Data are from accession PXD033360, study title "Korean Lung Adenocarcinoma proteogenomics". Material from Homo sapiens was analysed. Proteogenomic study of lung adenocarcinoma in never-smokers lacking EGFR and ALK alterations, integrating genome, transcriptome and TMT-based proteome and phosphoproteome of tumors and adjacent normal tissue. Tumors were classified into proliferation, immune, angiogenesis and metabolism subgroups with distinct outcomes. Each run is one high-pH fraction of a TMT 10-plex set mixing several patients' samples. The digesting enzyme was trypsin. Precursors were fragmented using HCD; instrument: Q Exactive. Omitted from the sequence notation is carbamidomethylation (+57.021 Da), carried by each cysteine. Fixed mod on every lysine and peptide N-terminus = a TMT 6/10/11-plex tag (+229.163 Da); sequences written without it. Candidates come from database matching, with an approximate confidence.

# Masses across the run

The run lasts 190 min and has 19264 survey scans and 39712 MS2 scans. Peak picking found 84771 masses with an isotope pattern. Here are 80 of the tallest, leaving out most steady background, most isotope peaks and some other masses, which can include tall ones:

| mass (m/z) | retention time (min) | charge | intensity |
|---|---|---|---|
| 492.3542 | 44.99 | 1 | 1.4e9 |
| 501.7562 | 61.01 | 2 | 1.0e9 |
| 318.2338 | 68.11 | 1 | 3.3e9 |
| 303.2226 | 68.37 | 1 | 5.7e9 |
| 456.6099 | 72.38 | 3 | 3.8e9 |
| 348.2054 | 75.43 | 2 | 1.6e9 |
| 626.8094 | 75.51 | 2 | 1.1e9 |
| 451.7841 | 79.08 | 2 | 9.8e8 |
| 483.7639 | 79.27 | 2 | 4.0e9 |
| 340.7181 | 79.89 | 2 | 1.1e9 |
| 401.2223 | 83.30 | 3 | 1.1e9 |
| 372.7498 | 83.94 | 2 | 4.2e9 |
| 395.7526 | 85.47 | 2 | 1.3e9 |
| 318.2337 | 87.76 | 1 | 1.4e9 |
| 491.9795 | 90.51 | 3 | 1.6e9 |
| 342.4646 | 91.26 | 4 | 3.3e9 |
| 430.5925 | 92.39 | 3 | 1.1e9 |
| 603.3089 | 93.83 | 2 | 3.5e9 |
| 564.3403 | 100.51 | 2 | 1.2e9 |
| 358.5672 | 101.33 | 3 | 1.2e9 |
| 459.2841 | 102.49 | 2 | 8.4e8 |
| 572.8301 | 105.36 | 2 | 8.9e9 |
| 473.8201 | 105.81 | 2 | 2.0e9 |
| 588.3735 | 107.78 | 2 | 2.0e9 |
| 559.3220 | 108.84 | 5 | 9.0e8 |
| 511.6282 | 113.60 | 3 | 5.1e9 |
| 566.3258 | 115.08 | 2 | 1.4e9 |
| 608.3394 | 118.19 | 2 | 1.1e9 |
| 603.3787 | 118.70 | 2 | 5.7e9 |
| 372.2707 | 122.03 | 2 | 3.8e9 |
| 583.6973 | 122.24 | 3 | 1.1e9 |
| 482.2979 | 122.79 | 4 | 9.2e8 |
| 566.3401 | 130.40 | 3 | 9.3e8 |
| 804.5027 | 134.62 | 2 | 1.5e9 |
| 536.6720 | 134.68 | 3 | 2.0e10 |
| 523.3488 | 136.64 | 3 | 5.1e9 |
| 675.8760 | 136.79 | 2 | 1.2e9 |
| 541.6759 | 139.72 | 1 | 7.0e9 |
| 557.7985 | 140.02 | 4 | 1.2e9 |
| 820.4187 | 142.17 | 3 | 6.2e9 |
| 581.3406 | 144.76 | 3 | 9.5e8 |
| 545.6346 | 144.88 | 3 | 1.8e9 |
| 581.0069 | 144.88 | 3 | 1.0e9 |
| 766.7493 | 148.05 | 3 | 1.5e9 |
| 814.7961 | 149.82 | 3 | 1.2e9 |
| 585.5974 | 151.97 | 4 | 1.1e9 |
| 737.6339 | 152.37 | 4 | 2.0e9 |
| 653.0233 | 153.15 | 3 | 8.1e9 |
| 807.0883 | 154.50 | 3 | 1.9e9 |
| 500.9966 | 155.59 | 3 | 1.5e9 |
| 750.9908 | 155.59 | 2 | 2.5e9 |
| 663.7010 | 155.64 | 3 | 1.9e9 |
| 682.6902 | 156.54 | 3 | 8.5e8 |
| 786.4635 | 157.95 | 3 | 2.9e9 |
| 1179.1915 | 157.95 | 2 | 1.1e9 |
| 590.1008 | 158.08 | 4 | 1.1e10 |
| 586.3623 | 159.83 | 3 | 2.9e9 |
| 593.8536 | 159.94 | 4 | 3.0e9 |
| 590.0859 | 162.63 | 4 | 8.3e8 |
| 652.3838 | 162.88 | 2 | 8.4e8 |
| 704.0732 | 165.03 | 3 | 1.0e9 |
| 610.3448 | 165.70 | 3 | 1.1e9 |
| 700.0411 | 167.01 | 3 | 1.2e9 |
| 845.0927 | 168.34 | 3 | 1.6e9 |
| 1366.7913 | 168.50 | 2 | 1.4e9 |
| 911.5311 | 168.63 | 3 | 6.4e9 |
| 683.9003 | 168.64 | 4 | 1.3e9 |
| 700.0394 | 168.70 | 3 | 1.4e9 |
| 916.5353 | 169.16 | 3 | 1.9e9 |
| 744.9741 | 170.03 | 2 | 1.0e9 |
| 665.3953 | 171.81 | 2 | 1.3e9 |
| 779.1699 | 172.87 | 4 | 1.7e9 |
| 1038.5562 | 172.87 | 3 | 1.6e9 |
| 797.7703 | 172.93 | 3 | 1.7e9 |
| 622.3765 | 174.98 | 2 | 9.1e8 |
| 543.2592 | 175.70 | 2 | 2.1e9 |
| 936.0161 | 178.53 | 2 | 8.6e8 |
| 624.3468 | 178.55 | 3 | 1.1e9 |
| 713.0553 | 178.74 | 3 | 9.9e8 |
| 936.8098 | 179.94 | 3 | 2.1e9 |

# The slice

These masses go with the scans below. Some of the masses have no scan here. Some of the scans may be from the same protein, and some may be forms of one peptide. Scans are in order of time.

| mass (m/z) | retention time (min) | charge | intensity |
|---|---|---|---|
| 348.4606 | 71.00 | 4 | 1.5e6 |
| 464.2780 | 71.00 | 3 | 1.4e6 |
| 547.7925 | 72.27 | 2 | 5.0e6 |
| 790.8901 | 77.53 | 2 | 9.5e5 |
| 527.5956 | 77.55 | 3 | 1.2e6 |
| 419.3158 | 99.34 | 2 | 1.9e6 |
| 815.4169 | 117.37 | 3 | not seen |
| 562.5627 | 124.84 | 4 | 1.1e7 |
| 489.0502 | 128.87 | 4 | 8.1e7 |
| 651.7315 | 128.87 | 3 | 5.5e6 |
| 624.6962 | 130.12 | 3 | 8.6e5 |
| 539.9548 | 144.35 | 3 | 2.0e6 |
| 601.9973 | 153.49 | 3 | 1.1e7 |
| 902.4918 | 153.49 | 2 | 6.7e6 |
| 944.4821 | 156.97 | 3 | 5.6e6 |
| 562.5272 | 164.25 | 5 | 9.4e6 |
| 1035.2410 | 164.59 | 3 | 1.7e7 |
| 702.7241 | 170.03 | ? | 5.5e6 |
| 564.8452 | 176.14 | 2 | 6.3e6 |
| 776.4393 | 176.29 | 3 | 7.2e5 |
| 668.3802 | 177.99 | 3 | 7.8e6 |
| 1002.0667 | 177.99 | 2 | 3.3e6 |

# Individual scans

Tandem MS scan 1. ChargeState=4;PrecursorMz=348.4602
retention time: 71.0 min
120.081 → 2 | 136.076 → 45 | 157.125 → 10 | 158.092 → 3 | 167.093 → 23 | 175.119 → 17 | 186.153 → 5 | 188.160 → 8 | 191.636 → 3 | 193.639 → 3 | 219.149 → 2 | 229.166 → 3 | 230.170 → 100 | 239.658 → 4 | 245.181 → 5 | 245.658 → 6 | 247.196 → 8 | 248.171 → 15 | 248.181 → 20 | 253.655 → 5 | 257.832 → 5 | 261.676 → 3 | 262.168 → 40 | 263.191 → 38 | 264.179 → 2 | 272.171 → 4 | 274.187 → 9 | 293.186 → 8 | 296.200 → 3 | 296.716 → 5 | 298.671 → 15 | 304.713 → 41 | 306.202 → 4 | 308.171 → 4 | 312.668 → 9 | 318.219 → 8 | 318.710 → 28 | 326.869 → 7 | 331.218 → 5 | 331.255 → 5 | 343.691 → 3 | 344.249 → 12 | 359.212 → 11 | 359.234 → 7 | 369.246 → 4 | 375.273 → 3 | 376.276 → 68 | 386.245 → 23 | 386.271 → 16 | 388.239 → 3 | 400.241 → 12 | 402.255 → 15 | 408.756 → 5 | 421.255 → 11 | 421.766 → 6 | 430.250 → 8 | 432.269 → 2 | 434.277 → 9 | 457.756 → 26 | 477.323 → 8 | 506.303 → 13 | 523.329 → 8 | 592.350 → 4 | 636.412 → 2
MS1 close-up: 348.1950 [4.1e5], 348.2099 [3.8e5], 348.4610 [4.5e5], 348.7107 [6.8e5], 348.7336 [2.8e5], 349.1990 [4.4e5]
Interpreted peaks:
376.276  y1
477.323  y2
592.350  y3
386.271  b1
193.639  b1²⁺
523.329  b2
262.168  b2²⁺
636.412  b3
318.710  b3²⁺
400.241  b4²⁺
457.756  b5²⁺
506.303  b2-NH3
253.655  b2-NH3²⁺
136.076  imm Y
230.170  whole tag
Candidate peptides:
- RHIYDTK (99%)
From: Calponin-2 (CNN2, Q99439)

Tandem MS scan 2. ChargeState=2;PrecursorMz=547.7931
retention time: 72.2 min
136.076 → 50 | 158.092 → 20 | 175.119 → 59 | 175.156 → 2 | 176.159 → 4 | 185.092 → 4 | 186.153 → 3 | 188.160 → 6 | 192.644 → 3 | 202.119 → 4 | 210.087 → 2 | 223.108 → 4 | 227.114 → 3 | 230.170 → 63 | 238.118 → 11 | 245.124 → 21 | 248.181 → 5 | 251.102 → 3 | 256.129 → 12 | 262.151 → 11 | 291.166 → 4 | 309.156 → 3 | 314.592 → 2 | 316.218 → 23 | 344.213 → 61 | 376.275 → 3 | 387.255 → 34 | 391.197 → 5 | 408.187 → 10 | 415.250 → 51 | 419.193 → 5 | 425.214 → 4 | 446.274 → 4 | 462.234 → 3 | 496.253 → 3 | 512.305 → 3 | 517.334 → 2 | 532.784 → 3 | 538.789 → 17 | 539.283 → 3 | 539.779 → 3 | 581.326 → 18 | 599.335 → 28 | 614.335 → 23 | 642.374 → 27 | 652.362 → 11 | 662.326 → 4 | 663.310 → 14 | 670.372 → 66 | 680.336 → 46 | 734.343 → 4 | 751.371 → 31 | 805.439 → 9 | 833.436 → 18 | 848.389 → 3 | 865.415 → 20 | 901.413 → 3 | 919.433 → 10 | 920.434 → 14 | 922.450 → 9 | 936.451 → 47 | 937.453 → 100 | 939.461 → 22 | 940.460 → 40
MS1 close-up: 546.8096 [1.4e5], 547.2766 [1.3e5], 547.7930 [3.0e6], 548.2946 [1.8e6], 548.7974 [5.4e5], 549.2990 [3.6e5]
Interpreted peaks:
175.119  y1
262.151  y2
425.214  y3
496.253  y4
680.336  y6
751.371  y7
344.213  b1
415.250  b2
512.305  b3
599.335  b4
670.372  b5
833.436  b6
158.092  y1-NH3
245.124  y2-NH3
408.187  y3-NH3
662.326  y6-H2O
663.310  y6-NH3
734.343  y7-NH3
581.326  b4-H2O
652.362  b5-H2O
316.218  a1
387.255  a2
642.374  a5
805.439  a6
538.789  parent-H2O²⁺
539.283  parent-NH3²⁺
185.092  PS internal
223.108  YS-CO internal
238.118  APS-H2O internal
251.102  YS internal
256.129  APS internal
419.193  PSAY internal
136.076  imm Y
230.170  whole tag
Candidate peptides:
- NAPSAYSR (99%)
From: Engulfment and cell motility protein 3 (ELMO3, Q96BJ8)

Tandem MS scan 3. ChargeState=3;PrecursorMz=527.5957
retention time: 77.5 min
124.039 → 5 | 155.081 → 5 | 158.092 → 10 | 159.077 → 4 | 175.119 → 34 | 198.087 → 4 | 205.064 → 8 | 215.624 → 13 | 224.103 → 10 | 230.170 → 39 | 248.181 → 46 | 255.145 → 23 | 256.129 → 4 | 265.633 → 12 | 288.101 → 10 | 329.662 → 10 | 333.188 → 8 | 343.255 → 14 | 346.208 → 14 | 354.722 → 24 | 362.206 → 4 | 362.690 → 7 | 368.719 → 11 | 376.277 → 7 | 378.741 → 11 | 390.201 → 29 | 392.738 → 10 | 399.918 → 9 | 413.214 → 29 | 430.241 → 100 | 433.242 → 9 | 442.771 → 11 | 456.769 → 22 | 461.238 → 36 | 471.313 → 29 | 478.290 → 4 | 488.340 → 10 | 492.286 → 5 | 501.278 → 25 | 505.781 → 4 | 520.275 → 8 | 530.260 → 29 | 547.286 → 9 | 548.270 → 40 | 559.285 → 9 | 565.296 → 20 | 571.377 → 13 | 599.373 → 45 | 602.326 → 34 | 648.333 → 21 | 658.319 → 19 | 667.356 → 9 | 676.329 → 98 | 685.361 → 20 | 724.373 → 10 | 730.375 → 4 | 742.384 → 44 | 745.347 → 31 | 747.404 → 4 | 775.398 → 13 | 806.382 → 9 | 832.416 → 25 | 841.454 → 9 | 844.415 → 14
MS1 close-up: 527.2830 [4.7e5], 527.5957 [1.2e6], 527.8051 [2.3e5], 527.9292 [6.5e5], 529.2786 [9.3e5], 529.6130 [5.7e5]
Interpreted peaks:
175.119  y1
333.188  y3
430.241  y4
215.624  y4²⁺
501.278  y5
602.326  y6
806.382  y8
390.201  b1
461.238  b2
548.270  b3
676.329  b4
775.398  b5
832.416  b6
158.092  y1-NH3
413.214  y4-NH3
685.361  y7-CH4SO
742.384  y8-CH4SO
841.454  y9-CH4SO
530.260  b3-H2O
658.319  b4-H2O
362.206  a1
433.242  a2
520.275  a3
648.333  a4
747.404  a5
155.081  PG internal
159.077  AS internal
205.064  GM[Oxidation] internal
256.129  PGT internal
230.170  whole tag
Candidate peptides:
- CASQVGM[Oxidation]TAPGTR (99%)
From: Calponin-2 (CNN2, Q99439)

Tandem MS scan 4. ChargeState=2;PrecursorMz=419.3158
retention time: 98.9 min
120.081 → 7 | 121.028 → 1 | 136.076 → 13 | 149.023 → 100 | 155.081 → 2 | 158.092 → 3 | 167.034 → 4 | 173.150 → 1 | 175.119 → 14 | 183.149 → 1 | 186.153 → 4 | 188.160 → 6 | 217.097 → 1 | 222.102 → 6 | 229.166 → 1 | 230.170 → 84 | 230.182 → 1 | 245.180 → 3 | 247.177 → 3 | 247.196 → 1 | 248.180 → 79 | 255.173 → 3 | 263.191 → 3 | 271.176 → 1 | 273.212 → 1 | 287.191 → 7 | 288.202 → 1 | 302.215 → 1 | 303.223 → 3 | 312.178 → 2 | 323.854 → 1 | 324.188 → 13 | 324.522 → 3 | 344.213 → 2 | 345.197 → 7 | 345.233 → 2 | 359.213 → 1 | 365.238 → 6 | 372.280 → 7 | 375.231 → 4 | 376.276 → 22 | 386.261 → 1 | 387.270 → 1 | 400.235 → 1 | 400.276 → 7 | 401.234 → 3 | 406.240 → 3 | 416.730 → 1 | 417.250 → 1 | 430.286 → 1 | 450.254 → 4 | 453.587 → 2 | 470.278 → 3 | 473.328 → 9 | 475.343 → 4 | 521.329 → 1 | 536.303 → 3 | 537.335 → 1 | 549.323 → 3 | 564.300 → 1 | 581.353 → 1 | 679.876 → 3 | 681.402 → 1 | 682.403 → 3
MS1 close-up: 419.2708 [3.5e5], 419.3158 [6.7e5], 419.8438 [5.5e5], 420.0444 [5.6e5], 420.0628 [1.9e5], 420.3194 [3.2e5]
Interpreted peaks: none
Candidate peptides: no peptide assigned

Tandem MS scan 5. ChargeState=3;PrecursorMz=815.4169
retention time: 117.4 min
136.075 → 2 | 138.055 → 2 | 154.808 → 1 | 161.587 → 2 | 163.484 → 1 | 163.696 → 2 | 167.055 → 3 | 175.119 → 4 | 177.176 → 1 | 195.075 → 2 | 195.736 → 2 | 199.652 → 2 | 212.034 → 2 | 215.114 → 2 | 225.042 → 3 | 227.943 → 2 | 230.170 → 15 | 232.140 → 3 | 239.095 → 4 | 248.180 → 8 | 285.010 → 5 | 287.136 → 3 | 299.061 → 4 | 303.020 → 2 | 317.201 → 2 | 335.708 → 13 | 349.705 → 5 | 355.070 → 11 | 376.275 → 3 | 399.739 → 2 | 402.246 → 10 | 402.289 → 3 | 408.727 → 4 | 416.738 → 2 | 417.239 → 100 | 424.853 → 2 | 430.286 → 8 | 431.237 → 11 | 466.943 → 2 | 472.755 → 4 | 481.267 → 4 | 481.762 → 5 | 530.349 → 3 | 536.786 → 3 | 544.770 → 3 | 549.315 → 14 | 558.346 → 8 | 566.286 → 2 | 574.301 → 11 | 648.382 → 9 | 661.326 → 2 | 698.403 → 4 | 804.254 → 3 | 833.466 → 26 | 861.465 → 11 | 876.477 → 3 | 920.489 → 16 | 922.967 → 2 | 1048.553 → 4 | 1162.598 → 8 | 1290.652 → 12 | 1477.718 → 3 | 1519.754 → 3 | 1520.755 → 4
Interpreted peaks:
175.119  y1
232.140  y2
402.246  y4
549.315  y5
648.382  y6
833.466  y8
417.239  y8²⁺
920.489  y9
1048.553  y10
1162.598  y11
1290.652  y13
1519.754  y15
317.201  b1
430.286  b2
558.346  b3
215.114  y2-NH3
408.727  y8-NH3²⁺
698.403  b5-CH4SO
861.465  b6-CH4SO
402.289  a2
530.349  a3
287.136  TQG internal
136.075  imm Y
230.170  whole tag
1520.755  y15 M+1
Candidate peptides:
- SLQM[Oxidation]GYTQGANQSGQVFGLGR (90%)
From: Calponin-2 (CNN2, Q99439)

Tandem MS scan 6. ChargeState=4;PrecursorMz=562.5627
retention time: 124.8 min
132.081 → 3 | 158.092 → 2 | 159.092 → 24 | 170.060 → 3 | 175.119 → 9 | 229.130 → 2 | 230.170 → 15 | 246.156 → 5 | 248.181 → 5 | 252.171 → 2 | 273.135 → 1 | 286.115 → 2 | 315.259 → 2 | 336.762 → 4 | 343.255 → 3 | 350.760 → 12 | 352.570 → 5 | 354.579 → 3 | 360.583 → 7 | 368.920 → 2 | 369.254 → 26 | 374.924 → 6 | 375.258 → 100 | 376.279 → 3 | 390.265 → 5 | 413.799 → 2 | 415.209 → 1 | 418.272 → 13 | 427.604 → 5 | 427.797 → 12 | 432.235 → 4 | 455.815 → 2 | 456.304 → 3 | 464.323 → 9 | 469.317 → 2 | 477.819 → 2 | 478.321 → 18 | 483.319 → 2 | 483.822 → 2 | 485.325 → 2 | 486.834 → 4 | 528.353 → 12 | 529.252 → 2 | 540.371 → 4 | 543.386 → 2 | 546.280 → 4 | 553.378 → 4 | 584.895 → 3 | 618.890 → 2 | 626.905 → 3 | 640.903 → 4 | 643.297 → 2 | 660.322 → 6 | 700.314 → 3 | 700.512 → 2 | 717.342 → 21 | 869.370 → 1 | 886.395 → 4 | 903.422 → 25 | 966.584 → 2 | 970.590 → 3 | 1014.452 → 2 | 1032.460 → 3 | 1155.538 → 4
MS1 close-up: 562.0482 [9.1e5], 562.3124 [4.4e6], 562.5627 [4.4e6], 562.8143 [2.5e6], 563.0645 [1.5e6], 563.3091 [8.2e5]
Interpreted peaks:
175.119  y1
246.156  y2
432.235  y3
546.280  y4
660.322  y5
717.342  y6
903.422  y7
1032.460  y8
343.255  b1
700.512  b2
350.760  b2²⁺
427.797  b4²⁺
478.321  b5²⁺
158.092  y1-NH3
229.130  y2-NH3
415.209  y3-NH3
529.252  y4-NH3
643.297  y5-NH3
700.314  y6-NH3
886.395  y7-NH3
1014.452  y8-H2O
469.317  b5-H2O²⁺
315.259  a1
286.115  GNN internal
159.092  imm W
230.170  whole tag
Candidate peptides:
- LKPGTM[Oxidation]IEWGNNWAR (90%)
From: Protein NipSnap homolog 1 (NIPSNAP1, Q9BPW8)

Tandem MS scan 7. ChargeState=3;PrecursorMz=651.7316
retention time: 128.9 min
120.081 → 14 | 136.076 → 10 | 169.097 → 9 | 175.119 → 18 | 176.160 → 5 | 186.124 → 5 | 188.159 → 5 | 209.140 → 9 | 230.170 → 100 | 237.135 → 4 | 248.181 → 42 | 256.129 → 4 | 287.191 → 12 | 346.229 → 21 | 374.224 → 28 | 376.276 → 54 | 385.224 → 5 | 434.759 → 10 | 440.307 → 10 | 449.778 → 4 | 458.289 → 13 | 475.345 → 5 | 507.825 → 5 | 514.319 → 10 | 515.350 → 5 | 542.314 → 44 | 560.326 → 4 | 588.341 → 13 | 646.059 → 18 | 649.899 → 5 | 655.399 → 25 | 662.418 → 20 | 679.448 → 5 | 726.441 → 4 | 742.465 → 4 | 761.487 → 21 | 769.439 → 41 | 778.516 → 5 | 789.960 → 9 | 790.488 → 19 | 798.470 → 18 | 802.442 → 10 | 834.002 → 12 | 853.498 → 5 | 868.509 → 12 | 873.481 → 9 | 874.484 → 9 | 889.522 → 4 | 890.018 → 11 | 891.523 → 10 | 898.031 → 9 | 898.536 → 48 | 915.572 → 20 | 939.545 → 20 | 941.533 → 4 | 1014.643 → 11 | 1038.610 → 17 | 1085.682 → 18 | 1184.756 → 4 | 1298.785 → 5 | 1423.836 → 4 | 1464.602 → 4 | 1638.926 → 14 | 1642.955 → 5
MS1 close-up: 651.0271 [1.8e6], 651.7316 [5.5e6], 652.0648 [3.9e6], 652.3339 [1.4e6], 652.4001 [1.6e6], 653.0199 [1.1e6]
Interpreted peaks:
376.276  y1
679.448  y3
778.516  y4
915.572  y5
458.289  y5²⁺
1014.643  y6
507.825  y6²⁺
1085.682  y7
1184.756  y8
1298.785  y9
649.899  y9²⁺
790.488  y12²⁺
834.002  y13²⁺
287.191  b1
374.224  b2
542.314  b4
655.399  b5
769.439  b6
868.509  b7
939.545  b8
1038.610  b9
588.341  b10²⁺
515.350  y2-NH3
662.418  y3-NH3
761.487  y4-NH3
449.778  y5-NH3²⁺
346.229  a2
514.319  a4
646.059  parent-NH3³⁺
169.097  PA internal
209.140  VH-CO internal
237.135  VH internal
256.129  SPA internal
120.081  imm F
230.170  whole tag
Candidate peptides:
- GSPAINVAVHVFRK (99%)
From: Transthyretin (TTR, P02766)

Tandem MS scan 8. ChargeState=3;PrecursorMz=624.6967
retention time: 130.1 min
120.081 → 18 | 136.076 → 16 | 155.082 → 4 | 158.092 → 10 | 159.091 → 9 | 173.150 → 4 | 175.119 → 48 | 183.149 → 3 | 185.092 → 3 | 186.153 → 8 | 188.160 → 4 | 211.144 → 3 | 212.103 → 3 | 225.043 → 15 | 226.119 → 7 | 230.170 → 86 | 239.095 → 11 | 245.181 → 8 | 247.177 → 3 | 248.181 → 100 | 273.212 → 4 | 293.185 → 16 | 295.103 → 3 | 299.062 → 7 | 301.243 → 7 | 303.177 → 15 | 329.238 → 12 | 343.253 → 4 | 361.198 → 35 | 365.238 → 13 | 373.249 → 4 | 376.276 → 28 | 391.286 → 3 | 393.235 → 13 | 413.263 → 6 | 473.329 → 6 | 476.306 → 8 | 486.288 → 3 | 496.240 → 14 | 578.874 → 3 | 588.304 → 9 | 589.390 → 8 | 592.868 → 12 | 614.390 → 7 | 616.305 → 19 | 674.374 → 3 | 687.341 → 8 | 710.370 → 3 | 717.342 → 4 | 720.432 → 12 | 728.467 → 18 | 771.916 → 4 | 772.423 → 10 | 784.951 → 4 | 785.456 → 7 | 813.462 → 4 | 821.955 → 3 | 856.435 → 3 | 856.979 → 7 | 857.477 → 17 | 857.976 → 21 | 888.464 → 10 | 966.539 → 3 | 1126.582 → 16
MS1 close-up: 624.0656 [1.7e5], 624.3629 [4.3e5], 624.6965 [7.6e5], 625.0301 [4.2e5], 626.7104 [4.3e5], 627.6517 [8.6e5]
Interpreted peaks:
175.119  y1
303.177  y3
616.305  y6
687.341  y7
1126.582  y11
771.916  y14²⁺
329.238  b1
476.306  b2
589.390  b3
373.249  b4²⁺
592.868  b8²⁺
720.432  b11²⁺
784.951  b12²⁺
813.462  b13²⁺
158.092  y1-NH3
728.467  b4-NH3
413.263  b5-NH3²⁺
301.243  a1
120.081  imm F
230.170  whole tag
772.423  y14²⁺ M+1
785.456  b12²⁺ M+1
Candidate peptides:
- VFLRPLTQAPSEGAR as its M+1 isotope (99%)
From: DENN domain-containing protein 4B (DENND4B, O75064)

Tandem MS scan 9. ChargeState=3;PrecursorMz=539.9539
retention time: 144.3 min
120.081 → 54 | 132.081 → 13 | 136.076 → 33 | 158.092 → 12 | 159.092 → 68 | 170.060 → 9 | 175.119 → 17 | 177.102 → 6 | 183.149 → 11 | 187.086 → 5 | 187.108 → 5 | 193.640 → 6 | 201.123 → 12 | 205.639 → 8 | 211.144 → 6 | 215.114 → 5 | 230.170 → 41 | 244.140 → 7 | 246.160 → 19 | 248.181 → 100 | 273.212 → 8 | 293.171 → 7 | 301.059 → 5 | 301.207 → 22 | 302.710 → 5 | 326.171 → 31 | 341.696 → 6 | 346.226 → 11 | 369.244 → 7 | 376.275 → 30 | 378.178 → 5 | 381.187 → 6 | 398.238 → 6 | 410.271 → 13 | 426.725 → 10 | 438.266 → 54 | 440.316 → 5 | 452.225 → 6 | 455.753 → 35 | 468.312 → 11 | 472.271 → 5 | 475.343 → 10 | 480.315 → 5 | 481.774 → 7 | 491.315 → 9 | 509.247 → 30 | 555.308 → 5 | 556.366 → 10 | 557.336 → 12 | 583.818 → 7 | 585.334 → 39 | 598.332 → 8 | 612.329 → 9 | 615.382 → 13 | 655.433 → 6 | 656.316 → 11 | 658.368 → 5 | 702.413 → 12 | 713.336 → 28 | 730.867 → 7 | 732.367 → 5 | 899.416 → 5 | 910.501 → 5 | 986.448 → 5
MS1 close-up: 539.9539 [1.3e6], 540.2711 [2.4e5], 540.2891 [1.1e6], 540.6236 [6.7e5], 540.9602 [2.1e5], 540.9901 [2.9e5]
Interpreted peaks:
175.119  y1
452.225  y4
509.247  y5
656.316  y6
713.336  y7
899.416  y8
986.448  y9
193.640  b1²⁺
481.774  b6²⁺
555.308  b7²⁺
583.818  b8²⁺
612.329  b9²⁺
158.092  y1-NH3
215.114  y2-NH3
378.178  y3-NH3
468.312  b2-NH3
615.382  b3-NH3
702.413  b4-NH3
120.081  imm F
136.076  imm Y
159.092  imm W
230.170  whole tag
Candidate peptides:
- RVFSWGFGGYGR (99%)
From: Protein RCC2 (RCC2, Q9P258)

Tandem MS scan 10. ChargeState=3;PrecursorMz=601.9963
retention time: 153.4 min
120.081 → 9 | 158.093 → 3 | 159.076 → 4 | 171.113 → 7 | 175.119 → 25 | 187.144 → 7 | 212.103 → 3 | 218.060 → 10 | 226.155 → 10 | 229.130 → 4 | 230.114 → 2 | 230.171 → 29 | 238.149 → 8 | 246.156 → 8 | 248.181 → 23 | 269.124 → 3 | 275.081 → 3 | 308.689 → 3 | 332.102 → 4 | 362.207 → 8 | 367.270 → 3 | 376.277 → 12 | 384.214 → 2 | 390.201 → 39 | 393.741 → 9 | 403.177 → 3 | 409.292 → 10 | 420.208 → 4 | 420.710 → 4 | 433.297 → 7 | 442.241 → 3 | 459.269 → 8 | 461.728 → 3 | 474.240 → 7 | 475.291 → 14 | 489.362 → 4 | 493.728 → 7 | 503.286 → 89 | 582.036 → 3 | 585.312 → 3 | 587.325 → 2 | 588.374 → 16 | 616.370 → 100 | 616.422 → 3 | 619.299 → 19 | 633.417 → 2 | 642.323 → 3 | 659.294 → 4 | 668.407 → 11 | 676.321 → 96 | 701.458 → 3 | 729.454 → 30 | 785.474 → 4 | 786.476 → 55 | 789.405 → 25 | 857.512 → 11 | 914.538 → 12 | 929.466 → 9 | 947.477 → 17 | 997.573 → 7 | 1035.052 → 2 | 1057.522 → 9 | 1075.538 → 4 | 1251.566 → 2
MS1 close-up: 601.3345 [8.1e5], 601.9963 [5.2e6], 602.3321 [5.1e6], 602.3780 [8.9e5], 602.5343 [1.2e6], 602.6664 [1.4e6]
Interpreted peaks:
175.119  y1
246.156  y2
459.269  y4
619.299  y5
676.321  y6
789.405  y7
947.477  y9
474.240  y9²⁺
1075.538  y11
390.201  b1
503.286  b2
616.370  b3
729.454  b4
786.476  b5
857.512  b6
914.538  b7
158.093  y1-NH3
229.130  y2-NH3
442.241  y4-NH3
659.294  y6-NH3
929.466  y9-H2O
1057.522  y11-H2O
997.573  b8-H2O
362.207  a1
475.291  a2
588.374  a3
701.458  a4
159.076  GT internal
171.113  LG internal
212.103  AGT-H2O internal
218.060  GC internal
230.114  AGT internal
275.081  CN internal
332.102  GCN internal
230.171  whole tag
Candidate peptides:
- CLLLGAGTLGCNVAR (99%)
From: Ubiquitin-like modifier-activating enzyme ATG7 (ATG7, O95352)

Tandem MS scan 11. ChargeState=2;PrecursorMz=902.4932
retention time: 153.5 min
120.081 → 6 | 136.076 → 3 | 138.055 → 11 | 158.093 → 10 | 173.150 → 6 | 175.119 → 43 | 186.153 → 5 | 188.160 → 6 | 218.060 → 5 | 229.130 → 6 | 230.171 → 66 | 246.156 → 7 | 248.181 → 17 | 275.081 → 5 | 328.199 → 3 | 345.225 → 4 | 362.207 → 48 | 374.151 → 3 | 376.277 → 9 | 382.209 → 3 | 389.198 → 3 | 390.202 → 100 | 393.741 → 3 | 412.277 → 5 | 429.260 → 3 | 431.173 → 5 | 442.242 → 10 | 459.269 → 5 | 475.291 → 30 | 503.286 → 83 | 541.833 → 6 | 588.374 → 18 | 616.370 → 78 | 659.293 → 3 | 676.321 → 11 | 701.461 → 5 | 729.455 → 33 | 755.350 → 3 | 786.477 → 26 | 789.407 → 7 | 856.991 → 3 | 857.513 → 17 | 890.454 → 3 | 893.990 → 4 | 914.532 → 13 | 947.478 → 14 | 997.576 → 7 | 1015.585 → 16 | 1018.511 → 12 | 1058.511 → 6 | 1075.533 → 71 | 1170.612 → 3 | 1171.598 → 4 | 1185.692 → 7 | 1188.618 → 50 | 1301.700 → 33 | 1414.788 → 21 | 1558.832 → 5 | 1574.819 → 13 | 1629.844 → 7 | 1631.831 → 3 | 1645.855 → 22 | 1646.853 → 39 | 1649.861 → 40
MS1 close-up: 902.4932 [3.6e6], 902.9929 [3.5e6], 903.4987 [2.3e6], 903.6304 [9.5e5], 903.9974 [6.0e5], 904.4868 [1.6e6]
The same neutral mass as scan 10, in a different charge state and at about the same time. Shared peaks include that scan's b7, y1, y2, y4, y6, y7, y9 and y11.
Interpreted peaks:
175.119  y1
246.156  y2
345.225  y3
459.269  y4
676.321  y6
789.407  y7
890.454  y8
947.478  y9
1018.511  y10
1075.533  y11
1188.618  y12
1301.700  y13
1414.788  y14
390.202  b1
503.286  b2
616.370  b3
729.455  b4
786.477  b5
857.513  b6
914.532  b7
1015.585  b8
1185.692  b10
1558.832  b13
158.093  y1-NH3
229.130  y2-NH3
328.199  y3-NH3
442.242  y4-NH3
659.293  y6-NH3
1058.511  y11-NH3
1170.612  y12-H2O
1171.598  y12-NH3
997.576  b8-H2O
362.207  a1
475.291  a2
588.374  a3
701.461  a4
893.990  parent-NH3²⁺
218.060  GC internal
275.081  CN internal
374.151  CNV internal
431.173  GCNV internal
230.171  whole tag
Candidate peptides:
- CLLLGAGTLGCNVAR (99%)
From: Ubiquitin-like modifier-activating enzyme ATG7 (ATG7, O95352)

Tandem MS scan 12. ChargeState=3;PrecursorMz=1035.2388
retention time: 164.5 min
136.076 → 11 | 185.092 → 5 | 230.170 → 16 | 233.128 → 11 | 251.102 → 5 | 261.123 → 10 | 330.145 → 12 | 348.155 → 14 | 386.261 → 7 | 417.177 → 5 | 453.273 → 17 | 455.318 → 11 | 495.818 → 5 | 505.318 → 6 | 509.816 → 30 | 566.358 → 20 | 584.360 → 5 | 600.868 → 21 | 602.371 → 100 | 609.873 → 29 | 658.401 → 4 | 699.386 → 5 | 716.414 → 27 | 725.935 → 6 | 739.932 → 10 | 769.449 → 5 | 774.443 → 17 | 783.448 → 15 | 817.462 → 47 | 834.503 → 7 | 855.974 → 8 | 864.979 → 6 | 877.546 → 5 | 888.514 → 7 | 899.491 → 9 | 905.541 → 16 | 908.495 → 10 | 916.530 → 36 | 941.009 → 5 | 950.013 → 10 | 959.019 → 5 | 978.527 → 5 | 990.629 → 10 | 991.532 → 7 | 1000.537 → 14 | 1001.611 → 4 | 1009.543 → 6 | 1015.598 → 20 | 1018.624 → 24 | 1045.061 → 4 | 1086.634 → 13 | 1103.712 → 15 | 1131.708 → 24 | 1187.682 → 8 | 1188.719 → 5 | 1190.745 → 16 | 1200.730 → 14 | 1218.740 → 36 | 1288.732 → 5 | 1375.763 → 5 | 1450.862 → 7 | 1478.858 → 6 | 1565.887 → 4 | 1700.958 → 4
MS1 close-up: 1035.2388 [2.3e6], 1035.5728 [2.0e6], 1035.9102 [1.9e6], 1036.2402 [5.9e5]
Interpreted peaks:
505.318  y2
602.371  y3
716.414  y4
817.462  y5
916.530  y6
1015.598  y7
1086.634  y8
1187.682  y9
1288.732  y10
1375.763  y11
834.503  b5
905.541  b6
453.273  b6²⁺
1018.624  b7
509.816  b7²⁺
1131.708  b8
566.358  b8²⁺
1218.740  b9
609.873  b9²⁺
658.401  b10²⁺
1478.858  b11
739.932  b11²⁺
1565.887  b12
783.448  b12²⁺
864.979  b13²⁺
908.495  b14²⁺
959.019  b15²⁺
1009.543  b16²⁺
1045.061  b17²⁺
584.360  y3-H2O
699.386  y4-NH3
888.514  b6-NH3
1200.730  b9-H2O
600.868  b9-H2O²⁺
774.443  b12-H2O²⁺
855.974  b13-H2O²⁺
950.013  b15-H2O²⁺
1000.537  b16-H2O²⁺
877.546  a6
990.629  a7
1103.712  a8
1190.745  a9
1450.862  a11
185.092  SP internal
233.128  PY-CO internal
251.102  YS internal
261.123  PY internal
330.145  SPY-H2O internal
348.155  SPY internal
455.318  PK internal
136.076  imm Y
230.170  whole tag
Candidate peptides:
- RYTIAALLSPYSYSTTAVVTNPKE (99%)
From: Transthyretin (TTR, P02766)

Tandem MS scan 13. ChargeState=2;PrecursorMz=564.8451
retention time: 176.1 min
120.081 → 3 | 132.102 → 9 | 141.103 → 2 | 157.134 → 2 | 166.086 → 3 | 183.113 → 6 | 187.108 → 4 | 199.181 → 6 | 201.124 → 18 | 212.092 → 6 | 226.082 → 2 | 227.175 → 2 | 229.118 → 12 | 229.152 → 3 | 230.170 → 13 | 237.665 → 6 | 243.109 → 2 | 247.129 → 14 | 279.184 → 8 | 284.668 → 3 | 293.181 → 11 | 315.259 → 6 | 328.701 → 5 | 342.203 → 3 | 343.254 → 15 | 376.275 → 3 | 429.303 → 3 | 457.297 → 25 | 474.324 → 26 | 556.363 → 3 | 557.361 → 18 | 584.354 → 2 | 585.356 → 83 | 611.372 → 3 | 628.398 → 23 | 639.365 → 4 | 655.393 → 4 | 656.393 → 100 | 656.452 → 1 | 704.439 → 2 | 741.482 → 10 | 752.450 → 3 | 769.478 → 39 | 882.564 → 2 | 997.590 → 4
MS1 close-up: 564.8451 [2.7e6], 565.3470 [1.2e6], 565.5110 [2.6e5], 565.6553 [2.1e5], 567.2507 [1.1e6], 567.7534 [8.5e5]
Interpreted peaks:
132.102  y1
247.129  y2
343.254  b1
457.297  b2
585.356  b3
656.393  b4
769.478  b5
882.564  b6
997.590  b7
229.118  y2-H2O
342.203  y3-H2O
639.365  b4-NH3
752.450  b5-NH3
315.259  a1
429.303  a2
557.361  a3
628.398  a4
741.482  a5
199.181  LL-CO internal
227.175  LL internal
243.109  NQ internal
230.170  whole tag
Candidate peptides:
- LNQALLDL (99%)
From: Ferritin light chain (FTL, P02792)

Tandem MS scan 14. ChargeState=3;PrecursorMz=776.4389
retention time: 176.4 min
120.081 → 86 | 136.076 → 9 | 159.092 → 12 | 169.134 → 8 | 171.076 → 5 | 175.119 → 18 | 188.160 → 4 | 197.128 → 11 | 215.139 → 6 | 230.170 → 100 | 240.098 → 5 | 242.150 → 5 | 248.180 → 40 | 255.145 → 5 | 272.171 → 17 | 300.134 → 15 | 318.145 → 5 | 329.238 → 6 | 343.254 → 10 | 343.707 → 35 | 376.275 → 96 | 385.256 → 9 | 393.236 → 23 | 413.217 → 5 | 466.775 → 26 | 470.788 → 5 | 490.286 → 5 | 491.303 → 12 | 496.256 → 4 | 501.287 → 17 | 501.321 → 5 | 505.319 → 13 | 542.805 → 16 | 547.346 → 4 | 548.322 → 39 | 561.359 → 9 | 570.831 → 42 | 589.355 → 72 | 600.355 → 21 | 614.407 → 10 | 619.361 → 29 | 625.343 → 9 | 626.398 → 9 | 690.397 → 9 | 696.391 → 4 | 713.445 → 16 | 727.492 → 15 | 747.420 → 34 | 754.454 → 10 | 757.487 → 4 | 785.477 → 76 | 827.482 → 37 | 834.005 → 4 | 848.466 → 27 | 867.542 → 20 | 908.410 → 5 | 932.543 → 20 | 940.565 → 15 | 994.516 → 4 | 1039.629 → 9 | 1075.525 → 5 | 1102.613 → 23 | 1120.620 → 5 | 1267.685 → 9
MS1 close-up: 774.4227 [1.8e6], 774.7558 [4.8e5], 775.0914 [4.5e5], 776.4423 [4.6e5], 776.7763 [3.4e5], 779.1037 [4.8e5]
Interpreted peaks:
376.275  y1
491.303  y2
548.322  y3
619.361  y4
690.397  y5
747.420  y6
848.466  y7
393.236  b1
490.286  b2
589.355  b3
785.477  b5
932.543  b6
1120.620  b8
1267.685  b9
1102.613  b8-H2O
561.359  a3
169.134  PV-CO internal
197.128  PV internal
215.139  LT internal
120.081  imm F
136.076  imm Y
230.170  whole tag
Candidate peptides:
- YPVPVFSTFVLTGAAGDK (99%)
From: DENN domain-containing protein 4B (DENND4B, O75064)

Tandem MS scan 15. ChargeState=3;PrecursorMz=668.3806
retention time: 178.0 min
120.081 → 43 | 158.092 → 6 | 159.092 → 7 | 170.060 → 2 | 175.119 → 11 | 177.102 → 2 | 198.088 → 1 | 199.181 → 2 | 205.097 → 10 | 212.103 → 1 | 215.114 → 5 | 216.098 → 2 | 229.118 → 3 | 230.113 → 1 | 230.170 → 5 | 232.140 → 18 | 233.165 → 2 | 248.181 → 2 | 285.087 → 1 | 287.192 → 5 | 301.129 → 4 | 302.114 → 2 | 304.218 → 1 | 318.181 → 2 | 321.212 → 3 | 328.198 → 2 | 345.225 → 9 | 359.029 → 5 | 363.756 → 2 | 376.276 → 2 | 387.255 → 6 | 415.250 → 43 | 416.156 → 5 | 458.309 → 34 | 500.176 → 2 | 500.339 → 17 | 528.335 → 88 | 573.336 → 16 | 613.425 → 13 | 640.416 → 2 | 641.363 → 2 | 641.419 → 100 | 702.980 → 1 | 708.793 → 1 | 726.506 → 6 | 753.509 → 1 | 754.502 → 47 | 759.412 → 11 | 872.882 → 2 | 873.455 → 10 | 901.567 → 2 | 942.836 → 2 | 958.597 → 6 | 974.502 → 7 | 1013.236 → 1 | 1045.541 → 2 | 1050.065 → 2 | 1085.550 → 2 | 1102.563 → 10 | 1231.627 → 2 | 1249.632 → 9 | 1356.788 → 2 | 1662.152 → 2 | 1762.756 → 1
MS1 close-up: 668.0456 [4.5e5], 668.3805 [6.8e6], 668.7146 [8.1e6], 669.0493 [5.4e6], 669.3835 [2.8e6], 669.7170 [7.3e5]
Interpreted peaks:
175.119  y1
232.140  y2
345.225  y3
458.309  y4
573.336  y5
759.412  y6
873.455  y7
974.502  y8
1045.541  y9
1102.563  y10
1249.632  y11
287.192  b1
415.250  b2
528.335  b3
641.419  b4
754.502  b5
901.567  b6
958.597  b7
158.092  y1-NH3
215.114  y2-NH3
328.198  y3-NH3
1231.627  y11-H2O
387.255  a2
500.339  a3
613.425  a4
726.506  a5
177.102  FG-CO internal
198.088  TN-H2O internal
205.097  FG internal
212.103  GAT-H2O internal
216.098  TN internal
229.118  DL internal
230.113  GAT internal
301.129  NW internal
302.114  WD internal
318.181  IFG internal
416.156  NWD internal
120.081  imm F
159.092  imm W
230.170  whole tag
Candidate peptides:
- GQLLIFGATNWDLIGR (99%)
From: Protein RCC2 (RCC2, Q9P258)

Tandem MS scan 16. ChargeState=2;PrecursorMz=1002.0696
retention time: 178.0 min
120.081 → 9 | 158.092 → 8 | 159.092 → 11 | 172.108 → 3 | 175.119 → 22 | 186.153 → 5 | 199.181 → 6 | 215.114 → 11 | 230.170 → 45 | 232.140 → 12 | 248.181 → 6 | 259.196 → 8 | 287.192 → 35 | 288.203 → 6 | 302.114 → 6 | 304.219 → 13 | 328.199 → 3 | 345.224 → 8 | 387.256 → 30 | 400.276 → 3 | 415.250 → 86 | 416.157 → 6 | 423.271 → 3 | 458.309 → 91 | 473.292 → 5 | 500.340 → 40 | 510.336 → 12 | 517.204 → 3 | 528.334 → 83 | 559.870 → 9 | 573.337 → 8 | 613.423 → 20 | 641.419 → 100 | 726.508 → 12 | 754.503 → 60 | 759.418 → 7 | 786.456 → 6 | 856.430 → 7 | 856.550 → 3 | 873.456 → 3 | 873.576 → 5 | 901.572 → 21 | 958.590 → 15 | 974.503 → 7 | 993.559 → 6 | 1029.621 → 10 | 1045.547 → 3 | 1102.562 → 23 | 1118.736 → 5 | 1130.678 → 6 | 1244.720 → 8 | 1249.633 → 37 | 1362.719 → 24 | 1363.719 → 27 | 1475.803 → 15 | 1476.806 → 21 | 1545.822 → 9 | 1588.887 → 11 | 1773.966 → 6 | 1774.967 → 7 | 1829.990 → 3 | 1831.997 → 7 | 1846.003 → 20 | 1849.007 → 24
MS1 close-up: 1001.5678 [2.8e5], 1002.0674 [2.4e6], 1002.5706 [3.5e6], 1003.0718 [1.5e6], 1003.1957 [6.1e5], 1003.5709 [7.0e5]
Same neutral mass as scan 15, at another charge and at about the same time. Recurring here: that scan's y4, y5, y6, y7, y8, y9, y10 and y11.
Interpreted peaks:
175.119  y1
232.140  y2
345.224  y3
458.309  y4
573.337  y5
759.418  y6
873.456  y7
974.503  y8
1045.547  y9
1102.562  y10
1249.633  y11
1362.719  y12
1475.803  y13
1588.887  y14
287.192  b1
415.250  b2
528.334  b3
641.419  b4
754.503  b5
901.572  b6
958.590  b7
1029.621  b8
1130.678  b9
1244.720  b10
1545.822  b12
158.092  y1-NH3
215.114  y2-NH3
328.199  y3-NH3
856.430  y7-NH3
259.196  a1
387.256  a2
500.340  a3
613.423  a4
726.508  a5
873.576  a6
993.559  parent-NH3²⁺
302.114  WD internal
416.157  NWD internal
517.204  TNWD internal
120.081  imm F
159.092  imm W
230.170  whole tag
1363.719  y12 M+1
1476.806  y13 M+1
Candidate peptides:
- GQLLIFGATNWDLIGR (99%)
From: Protein RCC2 (RCC2, Q9P258)

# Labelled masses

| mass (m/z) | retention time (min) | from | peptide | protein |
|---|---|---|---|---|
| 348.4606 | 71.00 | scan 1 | RHIYDTK | CNN2 |
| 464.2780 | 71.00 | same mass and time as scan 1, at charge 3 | RHIYDTK | CNN2 |
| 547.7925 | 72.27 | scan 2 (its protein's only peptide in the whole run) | NAPSAYSR | ELMO3 (rests on one peptide) |
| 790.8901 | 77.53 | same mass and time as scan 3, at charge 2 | CASQVGM[Oxidation]TAPGTR | CNN2 |
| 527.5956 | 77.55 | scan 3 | CASQVGM[Oxidation]TAPGTR | CNN2 |
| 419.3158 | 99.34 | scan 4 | no label | - |
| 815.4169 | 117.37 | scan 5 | SLQM[Oxidation]GYTQGANQSGQVFGLGR | CNN2 |
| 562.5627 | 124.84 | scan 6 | LKPGTM[Oxidation]IEWGNNWAR | NIPSNAP1 |
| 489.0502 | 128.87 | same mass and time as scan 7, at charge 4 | GSPAINVAVHVFRK | TTR |
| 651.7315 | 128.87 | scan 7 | GSPAINVAVHVFRK | TTR |
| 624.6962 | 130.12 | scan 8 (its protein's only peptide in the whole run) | VFLRPLTQAPSEGAR as its M+1 isotope | DENND4B (rests on one peptide) |
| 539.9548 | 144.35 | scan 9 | RVFSWGFGGYGR | RCC2 |
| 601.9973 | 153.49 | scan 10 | CLLLGAGTLGCNVAR | ATG7 |
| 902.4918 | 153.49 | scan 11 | CLLLGAGTLGCNVAR | ATG7 |
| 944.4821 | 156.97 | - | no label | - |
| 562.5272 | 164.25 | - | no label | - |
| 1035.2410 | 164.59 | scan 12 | RYTIAALLSPYSYSTTAVVTNPKE | TTR |
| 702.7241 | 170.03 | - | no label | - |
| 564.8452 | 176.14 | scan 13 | LNQALLDL | FTL |
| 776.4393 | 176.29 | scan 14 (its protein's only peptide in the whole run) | YPVPVFSTFVLTGAAGDK | DENND4B (rests on one peptide) |
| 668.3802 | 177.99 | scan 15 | GQLLIFGATNWDLIGR | RCC2 |
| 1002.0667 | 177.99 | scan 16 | GQLLIFGATNWDLIGR | RCC2 |

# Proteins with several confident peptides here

- Scans 1, 3 and 5: 3 peptides of Calponin-2 (CNN2, Q99439). These scans cover residues 215-234 and 246-266 of its 309 residues.
- Scans 7 and 12: 2 peptides of Transthyretin (TTR, P02766). These scans cover residues 42-55 and 124-147 of its 147 residues.
- Scans 8 and 14: 2 peptides of DENN domain-containing protein 4B (DENND4B, O75064). These scans cover residues 253-270 and 583-597 of its 1496 residues.
- Scans 9, 15 and 16: 2 peptides of Protein RCC2 (RCC2, Q9P258). These scans cover residues 104-119 and 350-361 of its 522 residues.